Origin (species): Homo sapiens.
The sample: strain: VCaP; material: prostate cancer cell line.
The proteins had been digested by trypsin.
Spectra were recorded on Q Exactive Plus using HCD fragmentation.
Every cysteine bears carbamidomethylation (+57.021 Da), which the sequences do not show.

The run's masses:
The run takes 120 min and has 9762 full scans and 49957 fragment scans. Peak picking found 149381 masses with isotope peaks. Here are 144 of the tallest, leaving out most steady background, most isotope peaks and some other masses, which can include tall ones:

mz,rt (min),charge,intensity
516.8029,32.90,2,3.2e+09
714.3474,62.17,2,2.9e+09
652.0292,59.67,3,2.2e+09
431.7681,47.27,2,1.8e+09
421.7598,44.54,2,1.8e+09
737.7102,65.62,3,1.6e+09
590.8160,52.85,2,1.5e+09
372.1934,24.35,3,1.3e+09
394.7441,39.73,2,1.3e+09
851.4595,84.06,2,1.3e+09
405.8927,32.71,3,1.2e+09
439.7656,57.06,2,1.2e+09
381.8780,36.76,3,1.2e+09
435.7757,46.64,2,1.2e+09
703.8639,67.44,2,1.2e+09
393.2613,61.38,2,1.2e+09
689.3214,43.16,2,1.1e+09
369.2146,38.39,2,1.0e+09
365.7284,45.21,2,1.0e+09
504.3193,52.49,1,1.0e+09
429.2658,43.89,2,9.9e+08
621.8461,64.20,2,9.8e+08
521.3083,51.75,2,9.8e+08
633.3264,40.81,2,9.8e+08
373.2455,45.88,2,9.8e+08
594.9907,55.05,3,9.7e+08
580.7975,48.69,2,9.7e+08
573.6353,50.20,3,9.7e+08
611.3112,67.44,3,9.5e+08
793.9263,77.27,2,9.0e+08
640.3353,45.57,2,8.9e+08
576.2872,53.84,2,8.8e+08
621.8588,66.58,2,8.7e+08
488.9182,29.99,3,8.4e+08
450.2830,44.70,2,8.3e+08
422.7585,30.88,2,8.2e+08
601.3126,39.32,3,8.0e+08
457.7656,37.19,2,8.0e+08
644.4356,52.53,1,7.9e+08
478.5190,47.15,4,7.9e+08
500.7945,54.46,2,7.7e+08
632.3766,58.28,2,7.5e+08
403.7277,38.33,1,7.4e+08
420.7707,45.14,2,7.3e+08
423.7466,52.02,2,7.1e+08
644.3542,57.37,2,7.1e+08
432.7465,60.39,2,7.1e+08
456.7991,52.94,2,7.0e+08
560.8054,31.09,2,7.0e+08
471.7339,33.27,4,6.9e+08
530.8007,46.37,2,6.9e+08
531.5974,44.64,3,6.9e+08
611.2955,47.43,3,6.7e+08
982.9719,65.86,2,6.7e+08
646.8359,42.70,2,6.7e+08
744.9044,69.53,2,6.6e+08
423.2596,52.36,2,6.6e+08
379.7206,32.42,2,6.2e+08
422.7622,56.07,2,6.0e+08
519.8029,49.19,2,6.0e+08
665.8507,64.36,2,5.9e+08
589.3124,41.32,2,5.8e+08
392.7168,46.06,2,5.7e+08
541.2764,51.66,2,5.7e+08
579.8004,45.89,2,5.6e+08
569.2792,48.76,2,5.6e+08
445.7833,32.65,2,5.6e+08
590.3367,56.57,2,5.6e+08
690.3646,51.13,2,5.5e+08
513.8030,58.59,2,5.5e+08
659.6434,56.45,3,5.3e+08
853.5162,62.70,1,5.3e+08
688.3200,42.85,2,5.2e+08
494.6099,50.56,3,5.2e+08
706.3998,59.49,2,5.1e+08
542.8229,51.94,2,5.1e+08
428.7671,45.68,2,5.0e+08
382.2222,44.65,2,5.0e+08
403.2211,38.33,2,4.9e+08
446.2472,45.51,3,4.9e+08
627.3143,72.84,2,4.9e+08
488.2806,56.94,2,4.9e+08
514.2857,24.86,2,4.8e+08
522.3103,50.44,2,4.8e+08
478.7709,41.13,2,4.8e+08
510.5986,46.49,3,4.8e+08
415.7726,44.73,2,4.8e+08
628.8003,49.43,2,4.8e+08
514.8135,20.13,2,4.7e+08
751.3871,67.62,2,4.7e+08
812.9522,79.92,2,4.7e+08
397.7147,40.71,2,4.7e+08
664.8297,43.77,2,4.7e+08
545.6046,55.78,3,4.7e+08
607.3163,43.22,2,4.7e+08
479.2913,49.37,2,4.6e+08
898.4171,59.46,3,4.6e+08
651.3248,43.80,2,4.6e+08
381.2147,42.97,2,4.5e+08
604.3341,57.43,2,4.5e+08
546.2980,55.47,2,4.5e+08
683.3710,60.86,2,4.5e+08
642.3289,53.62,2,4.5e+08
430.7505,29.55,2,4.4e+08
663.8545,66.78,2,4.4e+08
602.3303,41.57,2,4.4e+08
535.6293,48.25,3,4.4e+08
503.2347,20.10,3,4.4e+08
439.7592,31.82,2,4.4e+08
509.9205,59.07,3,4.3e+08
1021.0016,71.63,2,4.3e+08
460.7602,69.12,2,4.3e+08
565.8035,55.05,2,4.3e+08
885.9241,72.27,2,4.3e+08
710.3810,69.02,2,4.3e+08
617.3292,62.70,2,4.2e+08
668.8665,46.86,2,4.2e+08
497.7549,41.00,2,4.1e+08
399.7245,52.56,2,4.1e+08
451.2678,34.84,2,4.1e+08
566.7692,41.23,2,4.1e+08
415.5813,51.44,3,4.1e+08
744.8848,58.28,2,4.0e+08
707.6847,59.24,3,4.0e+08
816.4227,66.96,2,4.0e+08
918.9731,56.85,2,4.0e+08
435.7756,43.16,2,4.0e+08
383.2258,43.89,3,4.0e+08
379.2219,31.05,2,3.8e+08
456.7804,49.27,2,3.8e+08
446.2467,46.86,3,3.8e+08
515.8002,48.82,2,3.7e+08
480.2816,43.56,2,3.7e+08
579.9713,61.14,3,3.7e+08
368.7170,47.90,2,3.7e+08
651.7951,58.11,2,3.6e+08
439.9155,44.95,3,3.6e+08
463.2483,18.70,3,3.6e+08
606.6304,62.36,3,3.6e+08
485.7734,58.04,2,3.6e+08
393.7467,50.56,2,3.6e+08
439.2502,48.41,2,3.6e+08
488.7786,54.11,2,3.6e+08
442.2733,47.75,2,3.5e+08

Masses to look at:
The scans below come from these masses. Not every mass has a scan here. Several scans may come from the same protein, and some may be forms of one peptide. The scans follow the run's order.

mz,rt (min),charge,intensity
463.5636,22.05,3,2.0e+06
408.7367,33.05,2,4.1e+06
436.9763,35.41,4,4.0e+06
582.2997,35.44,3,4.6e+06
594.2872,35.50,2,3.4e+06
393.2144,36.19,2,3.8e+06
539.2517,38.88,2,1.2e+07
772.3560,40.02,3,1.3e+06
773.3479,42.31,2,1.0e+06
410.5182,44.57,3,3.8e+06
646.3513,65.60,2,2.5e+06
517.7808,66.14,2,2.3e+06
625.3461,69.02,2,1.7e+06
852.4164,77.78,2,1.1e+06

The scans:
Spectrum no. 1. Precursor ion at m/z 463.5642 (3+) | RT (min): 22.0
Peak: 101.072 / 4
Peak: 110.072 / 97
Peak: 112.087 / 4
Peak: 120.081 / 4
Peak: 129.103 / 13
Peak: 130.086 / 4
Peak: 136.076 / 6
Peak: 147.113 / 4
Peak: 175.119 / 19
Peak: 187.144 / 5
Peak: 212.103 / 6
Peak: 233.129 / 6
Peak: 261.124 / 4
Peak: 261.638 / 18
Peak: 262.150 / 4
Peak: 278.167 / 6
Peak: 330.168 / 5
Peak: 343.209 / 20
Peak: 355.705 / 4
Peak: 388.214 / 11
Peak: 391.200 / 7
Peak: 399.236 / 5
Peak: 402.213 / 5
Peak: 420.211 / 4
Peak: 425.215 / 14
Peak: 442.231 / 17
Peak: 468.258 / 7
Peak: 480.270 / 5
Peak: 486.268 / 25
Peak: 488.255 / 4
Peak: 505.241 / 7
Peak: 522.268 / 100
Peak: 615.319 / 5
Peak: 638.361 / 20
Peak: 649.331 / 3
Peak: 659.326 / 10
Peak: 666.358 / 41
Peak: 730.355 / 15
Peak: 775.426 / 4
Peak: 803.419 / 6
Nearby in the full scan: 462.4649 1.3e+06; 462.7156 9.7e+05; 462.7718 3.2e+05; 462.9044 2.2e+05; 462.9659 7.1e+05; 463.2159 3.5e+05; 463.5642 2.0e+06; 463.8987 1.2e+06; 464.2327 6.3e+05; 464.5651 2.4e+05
Fragment assignments: y1 +R 175.119, y2 +S 262.150, y3 +Y 425.215, y4 +P 522.268, y4++ 261.638, y5 +H 659.326, y5++ 330.168, b3 +RIE 399.236, b4 +S 486.268, b6 +PM(ox) 730.355, y4-NH3 505.241, b4-H2O 468.258, b6-CH4SO 666.358, b7-CH4SO 803.419, precursor-CH4SO+++ 442.231, int(PY-CO) 233.129, int(PY) 261.124, immonium H 110.072, immonium R-NH3 112.087, immonium Y 136.076
Putative peptide: RIESPM(ox)HPYSR
Confidence: 99%
Other candidates: none close
Protein: ATP-dependent zinc metalloprotease YME1L1 (YME1L1, Q96TA2)
Another precursor seems to contribute: KFDPM(ox)GQQTCSAHPAR/4 at m/z 462.46, with y3 343.209, b3 391.200, y4 480.270, b4 488.255

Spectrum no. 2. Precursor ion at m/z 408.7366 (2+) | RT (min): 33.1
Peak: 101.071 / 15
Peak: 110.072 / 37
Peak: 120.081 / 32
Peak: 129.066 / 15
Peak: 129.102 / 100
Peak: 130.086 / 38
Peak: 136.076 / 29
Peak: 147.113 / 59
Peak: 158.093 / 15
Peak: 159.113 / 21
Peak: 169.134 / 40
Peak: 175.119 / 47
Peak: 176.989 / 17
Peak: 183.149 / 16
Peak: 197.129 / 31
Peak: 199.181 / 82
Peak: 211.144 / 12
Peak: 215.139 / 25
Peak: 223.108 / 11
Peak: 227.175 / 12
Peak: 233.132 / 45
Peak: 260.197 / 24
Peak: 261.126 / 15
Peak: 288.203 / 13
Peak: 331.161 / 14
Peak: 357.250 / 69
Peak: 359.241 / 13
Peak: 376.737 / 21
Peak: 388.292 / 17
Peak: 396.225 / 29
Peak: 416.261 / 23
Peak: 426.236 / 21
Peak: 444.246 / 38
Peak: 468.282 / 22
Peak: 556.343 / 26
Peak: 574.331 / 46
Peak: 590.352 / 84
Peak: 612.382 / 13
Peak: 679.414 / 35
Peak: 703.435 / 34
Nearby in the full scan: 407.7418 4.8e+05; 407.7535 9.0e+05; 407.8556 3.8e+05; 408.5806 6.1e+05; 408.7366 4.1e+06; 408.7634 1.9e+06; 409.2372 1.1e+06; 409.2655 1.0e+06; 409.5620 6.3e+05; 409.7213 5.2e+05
Fragment assignments: y1 +K 147.113, y2 +L 260.197, y3 +P 357.250, y5 +AQ 556.343, b2 +M(ox)L 261.126, y1-H2O 129.102, y1-NH3 130.086, y4-NH3 468.282, b2-CH4SO 197.129, b4-CH4SO 396.225, a2 233.132, precursor-CH4SO++ 376.737, immonium Q 101.071
Putative peptide: M(ox)LAQPLK
Confidence: 99%
Other candidates: none close
Protein: Serine hydroxymethyltransferase, cytosolic (SHMT1, P34896)

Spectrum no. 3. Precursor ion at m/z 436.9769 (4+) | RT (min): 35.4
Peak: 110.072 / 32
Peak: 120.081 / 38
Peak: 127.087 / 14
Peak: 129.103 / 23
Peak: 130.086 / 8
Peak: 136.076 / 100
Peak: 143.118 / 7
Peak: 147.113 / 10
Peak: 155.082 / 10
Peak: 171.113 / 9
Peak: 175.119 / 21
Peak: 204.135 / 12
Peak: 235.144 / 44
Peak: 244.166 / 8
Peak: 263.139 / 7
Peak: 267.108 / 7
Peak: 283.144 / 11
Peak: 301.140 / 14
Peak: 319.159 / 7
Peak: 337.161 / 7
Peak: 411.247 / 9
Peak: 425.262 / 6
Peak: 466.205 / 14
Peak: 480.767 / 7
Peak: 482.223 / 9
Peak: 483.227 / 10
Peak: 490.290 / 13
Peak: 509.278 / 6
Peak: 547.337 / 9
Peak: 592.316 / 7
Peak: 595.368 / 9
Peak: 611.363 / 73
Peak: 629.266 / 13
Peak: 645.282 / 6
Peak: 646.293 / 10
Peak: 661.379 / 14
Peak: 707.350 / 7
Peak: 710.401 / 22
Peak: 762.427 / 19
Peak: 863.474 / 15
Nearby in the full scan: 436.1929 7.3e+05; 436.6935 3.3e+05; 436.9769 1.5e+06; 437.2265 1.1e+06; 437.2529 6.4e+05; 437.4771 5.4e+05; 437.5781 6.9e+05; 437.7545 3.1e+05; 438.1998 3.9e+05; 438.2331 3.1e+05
Fragment assignments: y1 +K 147.113, y2 +P 244.166, y4 +FR 547.337, y5 +N 661.379, y6 +T 762.427, y7 +T 863.474, y8++ +P 480.767, y9++ +G 509.278, b3 +AQH 337.161, b4 +E 466.205, b5 +Y 629.266, y1-H2O 129.103, y1-NH3 130.086, b9-H2O++ 483.227, int(GP-CO) 127.087, int(GP) 155.082, int(YV-CO) 235.144, int(YV) 263.139, int(HE) 267.108, immonium H 110.072, immonium F 120.081, immonium Y 136.076
Putative peptide: AQHEYVGPTTNFRPK
Confidence: 99%
Other candidates: none close
Protein: E3 ubiquitin-protein ligase TRIM36 (TRIM36, Q9NQ86)

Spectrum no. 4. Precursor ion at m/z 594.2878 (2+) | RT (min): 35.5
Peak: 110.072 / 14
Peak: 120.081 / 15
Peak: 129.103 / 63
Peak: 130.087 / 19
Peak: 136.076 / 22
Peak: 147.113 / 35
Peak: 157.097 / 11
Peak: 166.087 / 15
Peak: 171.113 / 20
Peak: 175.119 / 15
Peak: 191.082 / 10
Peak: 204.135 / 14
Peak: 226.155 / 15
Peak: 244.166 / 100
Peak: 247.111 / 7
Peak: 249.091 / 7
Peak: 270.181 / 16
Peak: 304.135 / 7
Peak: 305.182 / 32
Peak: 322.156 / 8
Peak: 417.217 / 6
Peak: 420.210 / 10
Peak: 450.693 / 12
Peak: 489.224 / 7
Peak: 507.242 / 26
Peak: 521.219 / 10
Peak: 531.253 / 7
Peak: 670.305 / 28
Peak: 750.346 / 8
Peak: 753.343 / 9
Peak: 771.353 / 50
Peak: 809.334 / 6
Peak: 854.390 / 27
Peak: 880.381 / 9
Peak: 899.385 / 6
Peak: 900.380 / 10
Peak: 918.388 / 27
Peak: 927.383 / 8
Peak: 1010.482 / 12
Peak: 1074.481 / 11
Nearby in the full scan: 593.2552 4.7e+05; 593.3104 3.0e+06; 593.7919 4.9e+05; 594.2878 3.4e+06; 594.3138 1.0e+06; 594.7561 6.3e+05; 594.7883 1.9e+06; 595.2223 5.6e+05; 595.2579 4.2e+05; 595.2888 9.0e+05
Fragment assignments: y1 +K 147.113, y2 +G 204.135, y3 +T 305.182, y4 +D 420.210, y5 +S 507.242, y6 +Y 670.305, y7 +T 771.353, y8 +M(ox) 918.388, y10 +GV 1074.481, b2 +LG 171.113, b3 +V 270.181, b4 +M(ox) 417.217, y1-H2O 129.103, y1-NH3 130.087, y7-H2O 753.343, y8-CH4SO 854.390, y8-H2O 900.380, y8-H2O++ 450.693, y10-CH4SO 1010.482, b7-H2O 750.346, int(GV) 157.097, int(VM(ox)) 247.111, int(M(ox)T) 249.091, int(GVM(ox)) 304.135, immonium Y 136.076
Putative peptide: LGVM(ox)TYSDTGK
Confidence: 99%
Other candidates: none close
Protein: ATP-dependent zinc metalloprotease YME1L1 (YME1L1, Q96TA2)

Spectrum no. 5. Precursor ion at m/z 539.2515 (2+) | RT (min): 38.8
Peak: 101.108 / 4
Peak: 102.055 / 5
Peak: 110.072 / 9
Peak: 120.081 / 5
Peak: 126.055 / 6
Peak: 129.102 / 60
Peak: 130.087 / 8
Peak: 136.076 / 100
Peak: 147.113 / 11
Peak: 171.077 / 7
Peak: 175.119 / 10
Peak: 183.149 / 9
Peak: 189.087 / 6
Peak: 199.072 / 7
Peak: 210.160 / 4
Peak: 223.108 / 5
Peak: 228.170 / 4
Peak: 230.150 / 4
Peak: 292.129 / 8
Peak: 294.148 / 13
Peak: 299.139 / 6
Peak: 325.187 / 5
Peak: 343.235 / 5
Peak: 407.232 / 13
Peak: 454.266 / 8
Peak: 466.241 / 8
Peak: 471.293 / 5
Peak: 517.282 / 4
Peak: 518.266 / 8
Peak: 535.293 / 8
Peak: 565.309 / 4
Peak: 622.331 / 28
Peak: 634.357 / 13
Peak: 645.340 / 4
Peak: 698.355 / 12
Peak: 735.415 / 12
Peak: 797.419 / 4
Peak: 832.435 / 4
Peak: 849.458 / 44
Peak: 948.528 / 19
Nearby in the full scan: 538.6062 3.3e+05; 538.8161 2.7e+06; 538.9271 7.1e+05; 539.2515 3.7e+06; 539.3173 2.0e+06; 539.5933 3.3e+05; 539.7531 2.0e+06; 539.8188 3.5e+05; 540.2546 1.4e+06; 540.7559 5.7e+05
Fragment assignments: y1 +K 147.113, y2 +M(ox) 294.148, y3 +L 407.232, y4 +Q 535.293, y5 +Y 698.355, y1-H2O 129.102, y1-NH3 130.087, y2-CH4SO 230.150, y3-CH4SO 343.235, y4-CH4SO 471.293, y4-H2O 517.282, y4-NH3 518.266, y5-CH4SO 634.357, y6-CH4SO 797.419, b2-H2O 199.072, a1 102.055, a2 189.087, immonium K 101.108, immonium Y 136.076
Putative peptide: ESYYQLM(ox)K
Confidence: 99%
Other candidates: none close
Protein: Spermidine synthase (SRM, P19623)
Another precursor seems to contribute: KVNLGVGAYR/2 at m/z 538.82, with y1 175.119, b2 228.170, y4 466.241, y5 565.309, y6 622.331, y7 735.415, y8 849.458, y9 948.528

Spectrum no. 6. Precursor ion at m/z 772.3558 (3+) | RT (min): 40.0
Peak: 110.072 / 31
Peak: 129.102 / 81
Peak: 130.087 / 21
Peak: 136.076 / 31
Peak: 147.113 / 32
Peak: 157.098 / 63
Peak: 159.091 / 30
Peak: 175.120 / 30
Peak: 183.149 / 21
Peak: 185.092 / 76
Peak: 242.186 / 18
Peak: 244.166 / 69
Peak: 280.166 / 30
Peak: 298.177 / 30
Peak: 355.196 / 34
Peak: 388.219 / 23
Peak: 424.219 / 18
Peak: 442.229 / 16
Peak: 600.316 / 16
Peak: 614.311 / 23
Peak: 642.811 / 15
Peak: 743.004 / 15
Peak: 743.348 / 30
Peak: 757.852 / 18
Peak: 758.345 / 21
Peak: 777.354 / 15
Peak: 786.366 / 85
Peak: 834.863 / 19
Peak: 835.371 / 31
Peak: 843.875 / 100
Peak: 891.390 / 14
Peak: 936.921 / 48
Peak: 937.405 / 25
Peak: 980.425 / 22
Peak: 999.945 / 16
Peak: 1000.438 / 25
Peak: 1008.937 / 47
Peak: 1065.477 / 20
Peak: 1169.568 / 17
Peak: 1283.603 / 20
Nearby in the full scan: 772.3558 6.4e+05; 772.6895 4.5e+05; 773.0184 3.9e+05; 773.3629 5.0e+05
Fragment assignments: y1 +K 147.113, y2 +P 244.166, y4 +GS 388.219, y6 +PE 614.311, y14 1169.568, y16 +GG 1283.603, y19++ +SGS 757.852, y20++ +G 786.366, y21++ +N(deam) 843.875, y22++ +W 936.921, y23++ +S 980.425, y24++ +G 1008.937, y25++ +L 1065.477, b2 +SP 185.092, b3 +L 298.177, b4 +G 355.196, b5 +S 442.229, b7 +WN(deam) 743.348, y1-H2O 129.102, y1-NH3 130.087, y20-H2O++ 777.354, y21-H2O++ 834.863, y21-NH3++ 835.371, y24-H2O++ 999.945, y24-NH3++ 1000.438, b3-H2O 280.166, b5-H2O 424.219, a2 157.098, immonium W 159.091
Putative peptide: SPLGSWN(deam)GSGSGGGGGGGGGRPEGSPK with an M+1 precursor
Confidence: 90%
Other candidates: none close
Protein: Mitogen-activated protein kinase kinase kinase 11 (MAP3K11, Q16584)

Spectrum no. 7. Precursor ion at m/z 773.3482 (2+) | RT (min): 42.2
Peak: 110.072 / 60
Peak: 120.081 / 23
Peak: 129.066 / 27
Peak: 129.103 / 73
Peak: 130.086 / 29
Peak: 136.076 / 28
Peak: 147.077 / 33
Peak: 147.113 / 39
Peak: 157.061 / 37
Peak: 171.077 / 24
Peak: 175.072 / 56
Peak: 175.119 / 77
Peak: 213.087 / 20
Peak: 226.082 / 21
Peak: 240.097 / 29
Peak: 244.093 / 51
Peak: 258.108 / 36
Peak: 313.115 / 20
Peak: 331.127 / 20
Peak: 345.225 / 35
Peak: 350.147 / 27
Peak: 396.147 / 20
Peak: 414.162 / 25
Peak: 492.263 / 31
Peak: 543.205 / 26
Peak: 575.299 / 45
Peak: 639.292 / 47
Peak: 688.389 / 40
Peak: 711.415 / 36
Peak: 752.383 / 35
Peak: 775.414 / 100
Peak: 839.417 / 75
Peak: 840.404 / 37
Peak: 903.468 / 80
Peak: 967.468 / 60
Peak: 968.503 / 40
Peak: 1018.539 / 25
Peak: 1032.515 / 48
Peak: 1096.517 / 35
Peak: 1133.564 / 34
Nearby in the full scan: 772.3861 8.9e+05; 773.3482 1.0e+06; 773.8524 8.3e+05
Fragment assignments: y1 +R 175.119, y3 +GL 345.225, y4 +M(ox) 492.263, y5 +M(ox) 639.292, y6 +L 752.383, y7 +S 839.417, y8 +Q 967.468, y9 +E 1096.517, b2 +SS 175.072, y5-CH4SO 575.299, y7-CH4SO 775.414, y8-CH4SO 903.468, y9-CH4SO 1032.515, y10-CH4SO 1133.564, b2-H2O 157.061, b3-H2O 244.093, b4-H2O 331.127, a2 147.077
Putative peptide: SSSSTEQSLM(ox)M(ox)GLR
Confidence: 99%
Other candidates: none close
Protein: Zinc finger protein 687 (ZNF687, Q8N1G0)

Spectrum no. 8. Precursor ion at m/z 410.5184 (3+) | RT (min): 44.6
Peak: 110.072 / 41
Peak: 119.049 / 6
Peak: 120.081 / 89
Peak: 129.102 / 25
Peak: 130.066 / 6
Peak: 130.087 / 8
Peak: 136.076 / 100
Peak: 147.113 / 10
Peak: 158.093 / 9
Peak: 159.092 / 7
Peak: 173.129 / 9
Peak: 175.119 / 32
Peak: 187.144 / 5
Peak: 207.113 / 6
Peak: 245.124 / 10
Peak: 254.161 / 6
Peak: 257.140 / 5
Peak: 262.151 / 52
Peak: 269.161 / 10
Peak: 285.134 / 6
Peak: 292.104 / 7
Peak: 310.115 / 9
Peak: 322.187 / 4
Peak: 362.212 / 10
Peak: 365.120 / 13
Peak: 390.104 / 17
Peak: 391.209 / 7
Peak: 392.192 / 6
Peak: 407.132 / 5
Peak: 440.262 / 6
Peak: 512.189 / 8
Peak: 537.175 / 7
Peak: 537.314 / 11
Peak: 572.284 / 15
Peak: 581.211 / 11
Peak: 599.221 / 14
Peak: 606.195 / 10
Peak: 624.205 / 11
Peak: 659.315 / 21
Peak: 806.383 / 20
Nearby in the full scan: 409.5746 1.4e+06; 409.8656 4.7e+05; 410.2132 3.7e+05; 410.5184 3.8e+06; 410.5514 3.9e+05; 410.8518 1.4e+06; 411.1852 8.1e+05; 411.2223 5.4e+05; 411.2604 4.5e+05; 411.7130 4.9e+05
Fragment assignments: y1 +R 175.119, y2 +S 262.151, y4 +YF 572.284, y5 +S 659.315, y6 +F 806.383, y1-NH3 158.093, y2-NH3 245.124, y3-H2O 391.209, y3-NH3 392.192, b4-NH3 407.132, int(HF-CO) 257.140, int(HF) 285.134, int(GDH) 310.115, immonium H 110.072, immonium F 120.081, immonium Y 136.076
Putative peptide: NGDHFSYFSR
Confidence: 99%
Other candidates: none close
Protein: DNA ligase 3 (LIG3, P49916)

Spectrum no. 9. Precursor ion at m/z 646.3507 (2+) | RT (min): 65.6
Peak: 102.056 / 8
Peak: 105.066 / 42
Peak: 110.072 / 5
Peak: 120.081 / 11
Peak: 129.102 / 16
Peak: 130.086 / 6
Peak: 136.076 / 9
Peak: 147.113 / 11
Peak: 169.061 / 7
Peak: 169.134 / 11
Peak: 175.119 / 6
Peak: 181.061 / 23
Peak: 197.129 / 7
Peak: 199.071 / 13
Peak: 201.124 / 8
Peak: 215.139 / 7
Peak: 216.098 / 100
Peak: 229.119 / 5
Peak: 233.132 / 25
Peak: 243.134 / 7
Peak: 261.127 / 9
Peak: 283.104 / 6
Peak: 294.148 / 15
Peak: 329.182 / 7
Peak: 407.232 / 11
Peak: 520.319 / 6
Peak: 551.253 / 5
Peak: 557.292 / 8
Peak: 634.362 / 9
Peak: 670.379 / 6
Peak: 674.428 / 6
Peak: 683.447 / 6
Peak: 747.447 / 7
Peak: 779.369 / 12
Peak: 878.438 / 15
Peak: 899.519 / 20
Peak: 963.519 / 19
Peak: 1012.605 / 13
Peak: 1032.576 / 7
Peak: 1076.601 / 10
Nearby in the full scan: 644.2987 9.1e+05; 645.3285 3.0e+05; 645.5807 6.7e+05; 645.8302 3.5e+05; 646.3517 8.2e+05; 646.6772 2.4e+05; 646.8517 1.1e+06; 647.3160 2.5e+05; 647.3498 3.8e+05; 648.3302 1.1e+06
Fragment assignments: y1 +K 147.113, y2 +M(ox) 294.148, y3 +L 407.232, y4 +L 520.319, y5 +N 634.362, y6 +L 747.447, y8 +SE 963.519, y9 +I 1076.601, b2 +SQ 216.098, b3 +I 329.182, y1-H2O 129.102, y1-NH3 130.086, y6-CH4SO 683.447, y8-CH4SO 899.519, y9-CH4SO 1012.605, b2-NH3 199.071, int(IS) 201.124, int(EL-CO) 215.139, int(LM(ox)-CO) 233.132, int(EL) 243.134, int(LM(ox)) 261.127, immonium E 102.056
Putative peptide: SQISELNLLM(ox)K
Confidence: 99%
Other candidates: none close
Protein: E3 ubiquitin-protein ligase TRIM36 (TRIM36, Q9NQ86)

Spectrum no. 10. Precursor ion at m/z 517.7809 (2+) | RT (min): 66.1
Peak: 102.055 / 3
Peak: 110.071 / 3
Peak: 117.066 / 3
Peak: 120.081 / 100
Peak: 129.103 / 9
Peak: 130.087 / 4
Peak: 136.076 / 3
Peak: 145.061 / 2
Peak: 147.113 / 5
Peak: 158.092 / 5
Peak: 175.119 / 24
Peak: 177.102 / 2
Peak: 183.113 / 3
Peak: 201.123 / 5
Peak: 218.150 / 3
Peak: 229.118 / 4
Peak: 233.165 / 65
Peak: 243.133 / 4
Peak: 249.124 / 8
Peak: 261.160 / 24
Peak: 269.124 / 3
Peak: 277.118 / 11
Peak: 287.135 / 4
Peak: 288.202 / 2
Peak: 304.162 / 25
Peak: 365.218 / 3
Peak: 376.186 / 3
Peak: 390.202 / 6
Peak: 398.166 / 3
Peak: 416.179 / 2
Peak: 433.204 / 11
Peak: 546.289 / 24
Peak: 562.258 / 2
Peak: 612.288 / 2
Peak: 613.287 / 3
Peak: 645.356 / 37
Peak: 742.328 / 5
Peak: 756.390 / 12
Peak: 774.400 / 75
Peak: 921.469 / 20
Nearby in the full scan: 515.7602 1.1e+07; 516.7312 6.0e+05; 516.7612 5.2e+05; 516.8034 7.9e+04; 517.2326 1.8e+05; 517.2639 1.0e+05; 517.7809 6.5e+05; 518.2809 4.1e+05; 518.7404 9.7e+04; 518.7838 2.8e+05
Fragment assignments: y1 +R 175.119, y2 +E 304.162, y3 +E 433.204, y4 +L 546.289, y5 +V 645.356, y6 +E 774.400, y7 +F 921.469, b2 +LF 261.160, b3 +E 390.202, y1-NH3 158.092, y2-NH3 287.135, y3-NH3 416.179, y6-H2O 756.390, a2 233.165, int(EV-CO) 201.123, int(EV) 229.118, int(LE) 243.133, int(FE-CO) 249.124, int(FE) 277.118, int(FEV) 376.186, immonium E 102.055, immonium F 120.081
Putative peptide: LFEVLEER
Confidence: 99%
Other candidates: none close
Protein: E3 ubiquitin-protein ligase TRIM36 (TRIM36, Q9NQ86)

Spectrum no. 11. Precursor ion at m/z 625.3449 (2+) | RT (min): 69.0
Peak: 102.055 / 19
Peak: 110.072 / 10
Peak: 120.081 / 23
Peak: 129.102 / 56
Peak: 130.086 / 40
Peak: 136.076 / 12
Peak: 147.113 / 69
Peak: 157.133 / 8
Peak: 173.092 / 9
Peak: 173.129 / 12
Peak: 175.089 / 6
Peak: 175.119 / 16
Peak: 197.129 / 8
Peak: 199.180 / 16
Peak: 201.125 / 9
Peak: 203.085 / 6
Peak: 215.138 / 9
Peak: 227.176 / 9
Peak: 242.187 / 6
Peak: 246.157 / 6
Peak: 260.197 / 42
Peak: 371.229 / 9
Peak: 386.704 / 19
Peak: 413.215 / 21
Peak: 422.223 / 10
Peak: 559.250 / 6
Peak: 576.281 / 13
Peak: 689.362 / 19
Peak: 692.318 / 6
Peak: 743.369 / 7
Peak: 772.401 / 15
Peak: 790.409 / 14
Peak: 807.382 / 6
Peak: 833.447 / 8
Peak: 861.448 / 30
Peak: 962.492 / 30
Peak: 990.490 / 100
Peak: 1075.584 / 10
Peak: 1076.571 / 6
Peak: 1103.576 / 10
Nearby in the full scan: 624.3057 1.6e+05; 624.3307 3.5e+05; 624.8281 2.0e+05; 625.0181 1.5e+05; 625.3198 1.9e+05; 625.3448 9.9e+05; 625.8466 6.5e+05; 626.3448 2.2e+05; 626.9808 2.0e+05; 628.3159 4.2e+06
Fragment assignments: y1 +K 147.113, y2 +I 260.197, b3 +(fo)-RLD 413.215, b4 +Y 576.281, b5 +I 689.362, b6 +T 790.409, b7 +A 861.448, b8 +E 990.490, b9 +I 1103.576, y1-H2O 129.102, y1-NH3 130.086, y2-H2O 242.187, y3-H2O 371.229, b4-NH3 559.250, b6-H2O 772.401, b6-H2O++ 386.704, b7-H2O++ 422.223, a7 833.447, a8 962.492, a9 1075.584, int(TA) 173.092, int(IT-H2O) 197.129, int(IT) 215.138, immonium E 102.055, immonium Y 136.076
Putative peptide: (fo)-RLDYITAEIK
Confidence: 80%
Other candidates: none close
Protein: Prefoldin subunit 6 (PFDN6, O15212), if the peptide is right

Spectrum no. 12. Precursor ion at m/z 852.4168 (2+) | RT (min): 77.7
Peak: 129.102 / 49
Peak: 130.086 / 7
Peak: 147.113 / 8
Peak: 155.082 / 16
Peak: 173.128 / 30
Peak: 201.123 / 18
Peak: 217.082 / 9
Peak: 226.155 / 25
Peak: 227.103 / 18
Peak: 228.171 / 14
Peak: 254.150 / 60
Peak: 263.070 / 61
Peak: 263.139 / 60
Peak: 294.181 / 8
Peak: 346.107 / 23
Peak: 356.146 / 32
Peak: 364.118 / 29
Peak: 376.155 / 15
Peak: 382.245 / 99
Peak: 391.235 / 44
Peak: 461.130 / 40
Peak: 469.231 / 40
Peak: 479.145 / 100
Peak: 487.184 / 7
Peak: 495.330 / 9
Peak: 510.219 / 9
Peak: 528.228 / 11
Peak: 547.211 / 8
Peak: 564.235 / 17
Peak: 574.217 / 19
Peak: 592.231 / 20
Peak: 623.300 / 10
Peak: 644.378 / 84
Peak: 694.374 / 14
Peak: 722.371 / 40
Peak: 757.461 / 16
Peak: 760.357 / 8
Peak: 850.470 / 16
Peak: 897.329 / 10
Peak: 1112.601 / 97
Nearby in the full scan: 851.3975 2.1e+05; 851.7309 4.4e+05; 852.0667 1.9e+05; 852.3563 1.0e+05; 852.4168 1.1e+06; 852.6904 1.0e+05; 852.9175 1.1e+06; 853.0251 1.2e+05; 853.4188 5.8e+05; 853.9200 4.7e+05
Fragment assignments: y2 +PF 263.139, y3 +K 391.235, y6 +PGV 644.378, y7 +L 757.461, y10 +PEE 1112.601, b2 +DT 217.082, b3 +M(ox) 364.118, b4 +D 479.145, b5 +L 592.231, b3-H2O 346.107, b4-H2O 461.130, b5-CH4SO 528.228, b5-H2O 574.217, a5 564.235, int(PG) 155.082, int(KP) 226.155, int(PE) 227.103, int(VK) 228.171, int(PGV) 254.150, int(M(ox)D) 263.070, int(PEE) 356.146, int(M(ox)DL) 376.155, int(PGVK) 382.245, int(LPEE) 469.231, int(PEELPG) 623.300
Putative peptide: DTM(ox)DLPEELPGVKPF
Confidence: 99%
Other candidates: none close
Protein: Methylmalonyl-CoA mutase, mitochondrial (MMUT, P22033)

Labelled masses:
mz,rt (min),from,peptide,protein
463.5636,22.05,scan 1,RIESPM(ox)HPYSR,YME1L1
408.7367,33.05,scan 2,M(ox)LAQPLK,SHMT1
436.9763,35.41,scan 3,AQHEYVGPTTNFRPK,TRIM36
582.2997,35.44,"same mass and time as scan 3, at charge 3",AQHEYVGPTTNFRPK,TRIM36
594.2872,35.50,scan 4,LGVM(ox)TYSDTGK,YME1L1
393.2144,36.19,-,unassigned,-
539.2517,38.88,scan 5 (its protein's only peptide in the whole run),ESYYQLM(ox)K,SRM (rests on one peptide)
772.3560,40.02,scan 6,SPLGSWN(deam)GSGSGGGGGGGGGRPEGSPK with an M+1 precursor,MAP3K11
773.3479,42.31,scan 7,SSSSTEQSLM(ox)M(ox)GLR,ZNF687
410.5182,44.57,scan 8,NGDHFSYFSR,LIG3
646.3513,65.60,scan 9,SQISELNLLM(ox)K,TRIM36
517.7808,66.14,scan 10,LFEVLEER,TRIM36
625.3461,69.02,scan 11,(fo)-RLDYITAEIK (uncertain),"PFDN6, if the peptide is right"
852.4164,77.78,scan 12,DTM(ox)DLPEELPGVKPF,MMUT

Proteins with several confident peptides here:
- Scans 1 and 4: 2 peptides of ATP-dependent zinc metalloprotease YME1L1 (YME1L1, Q96TA2). These scans cover residues 447-457 and 698-708 of its 773 residues.
- Scans 3, 9 and 10: 3 peptides of E3 ubiquitin-protein ligase TRIM36 (TRIM36, Q9NQ86). These scans cover residues 194-208, 276-286 and 306-313 of its 728 residues.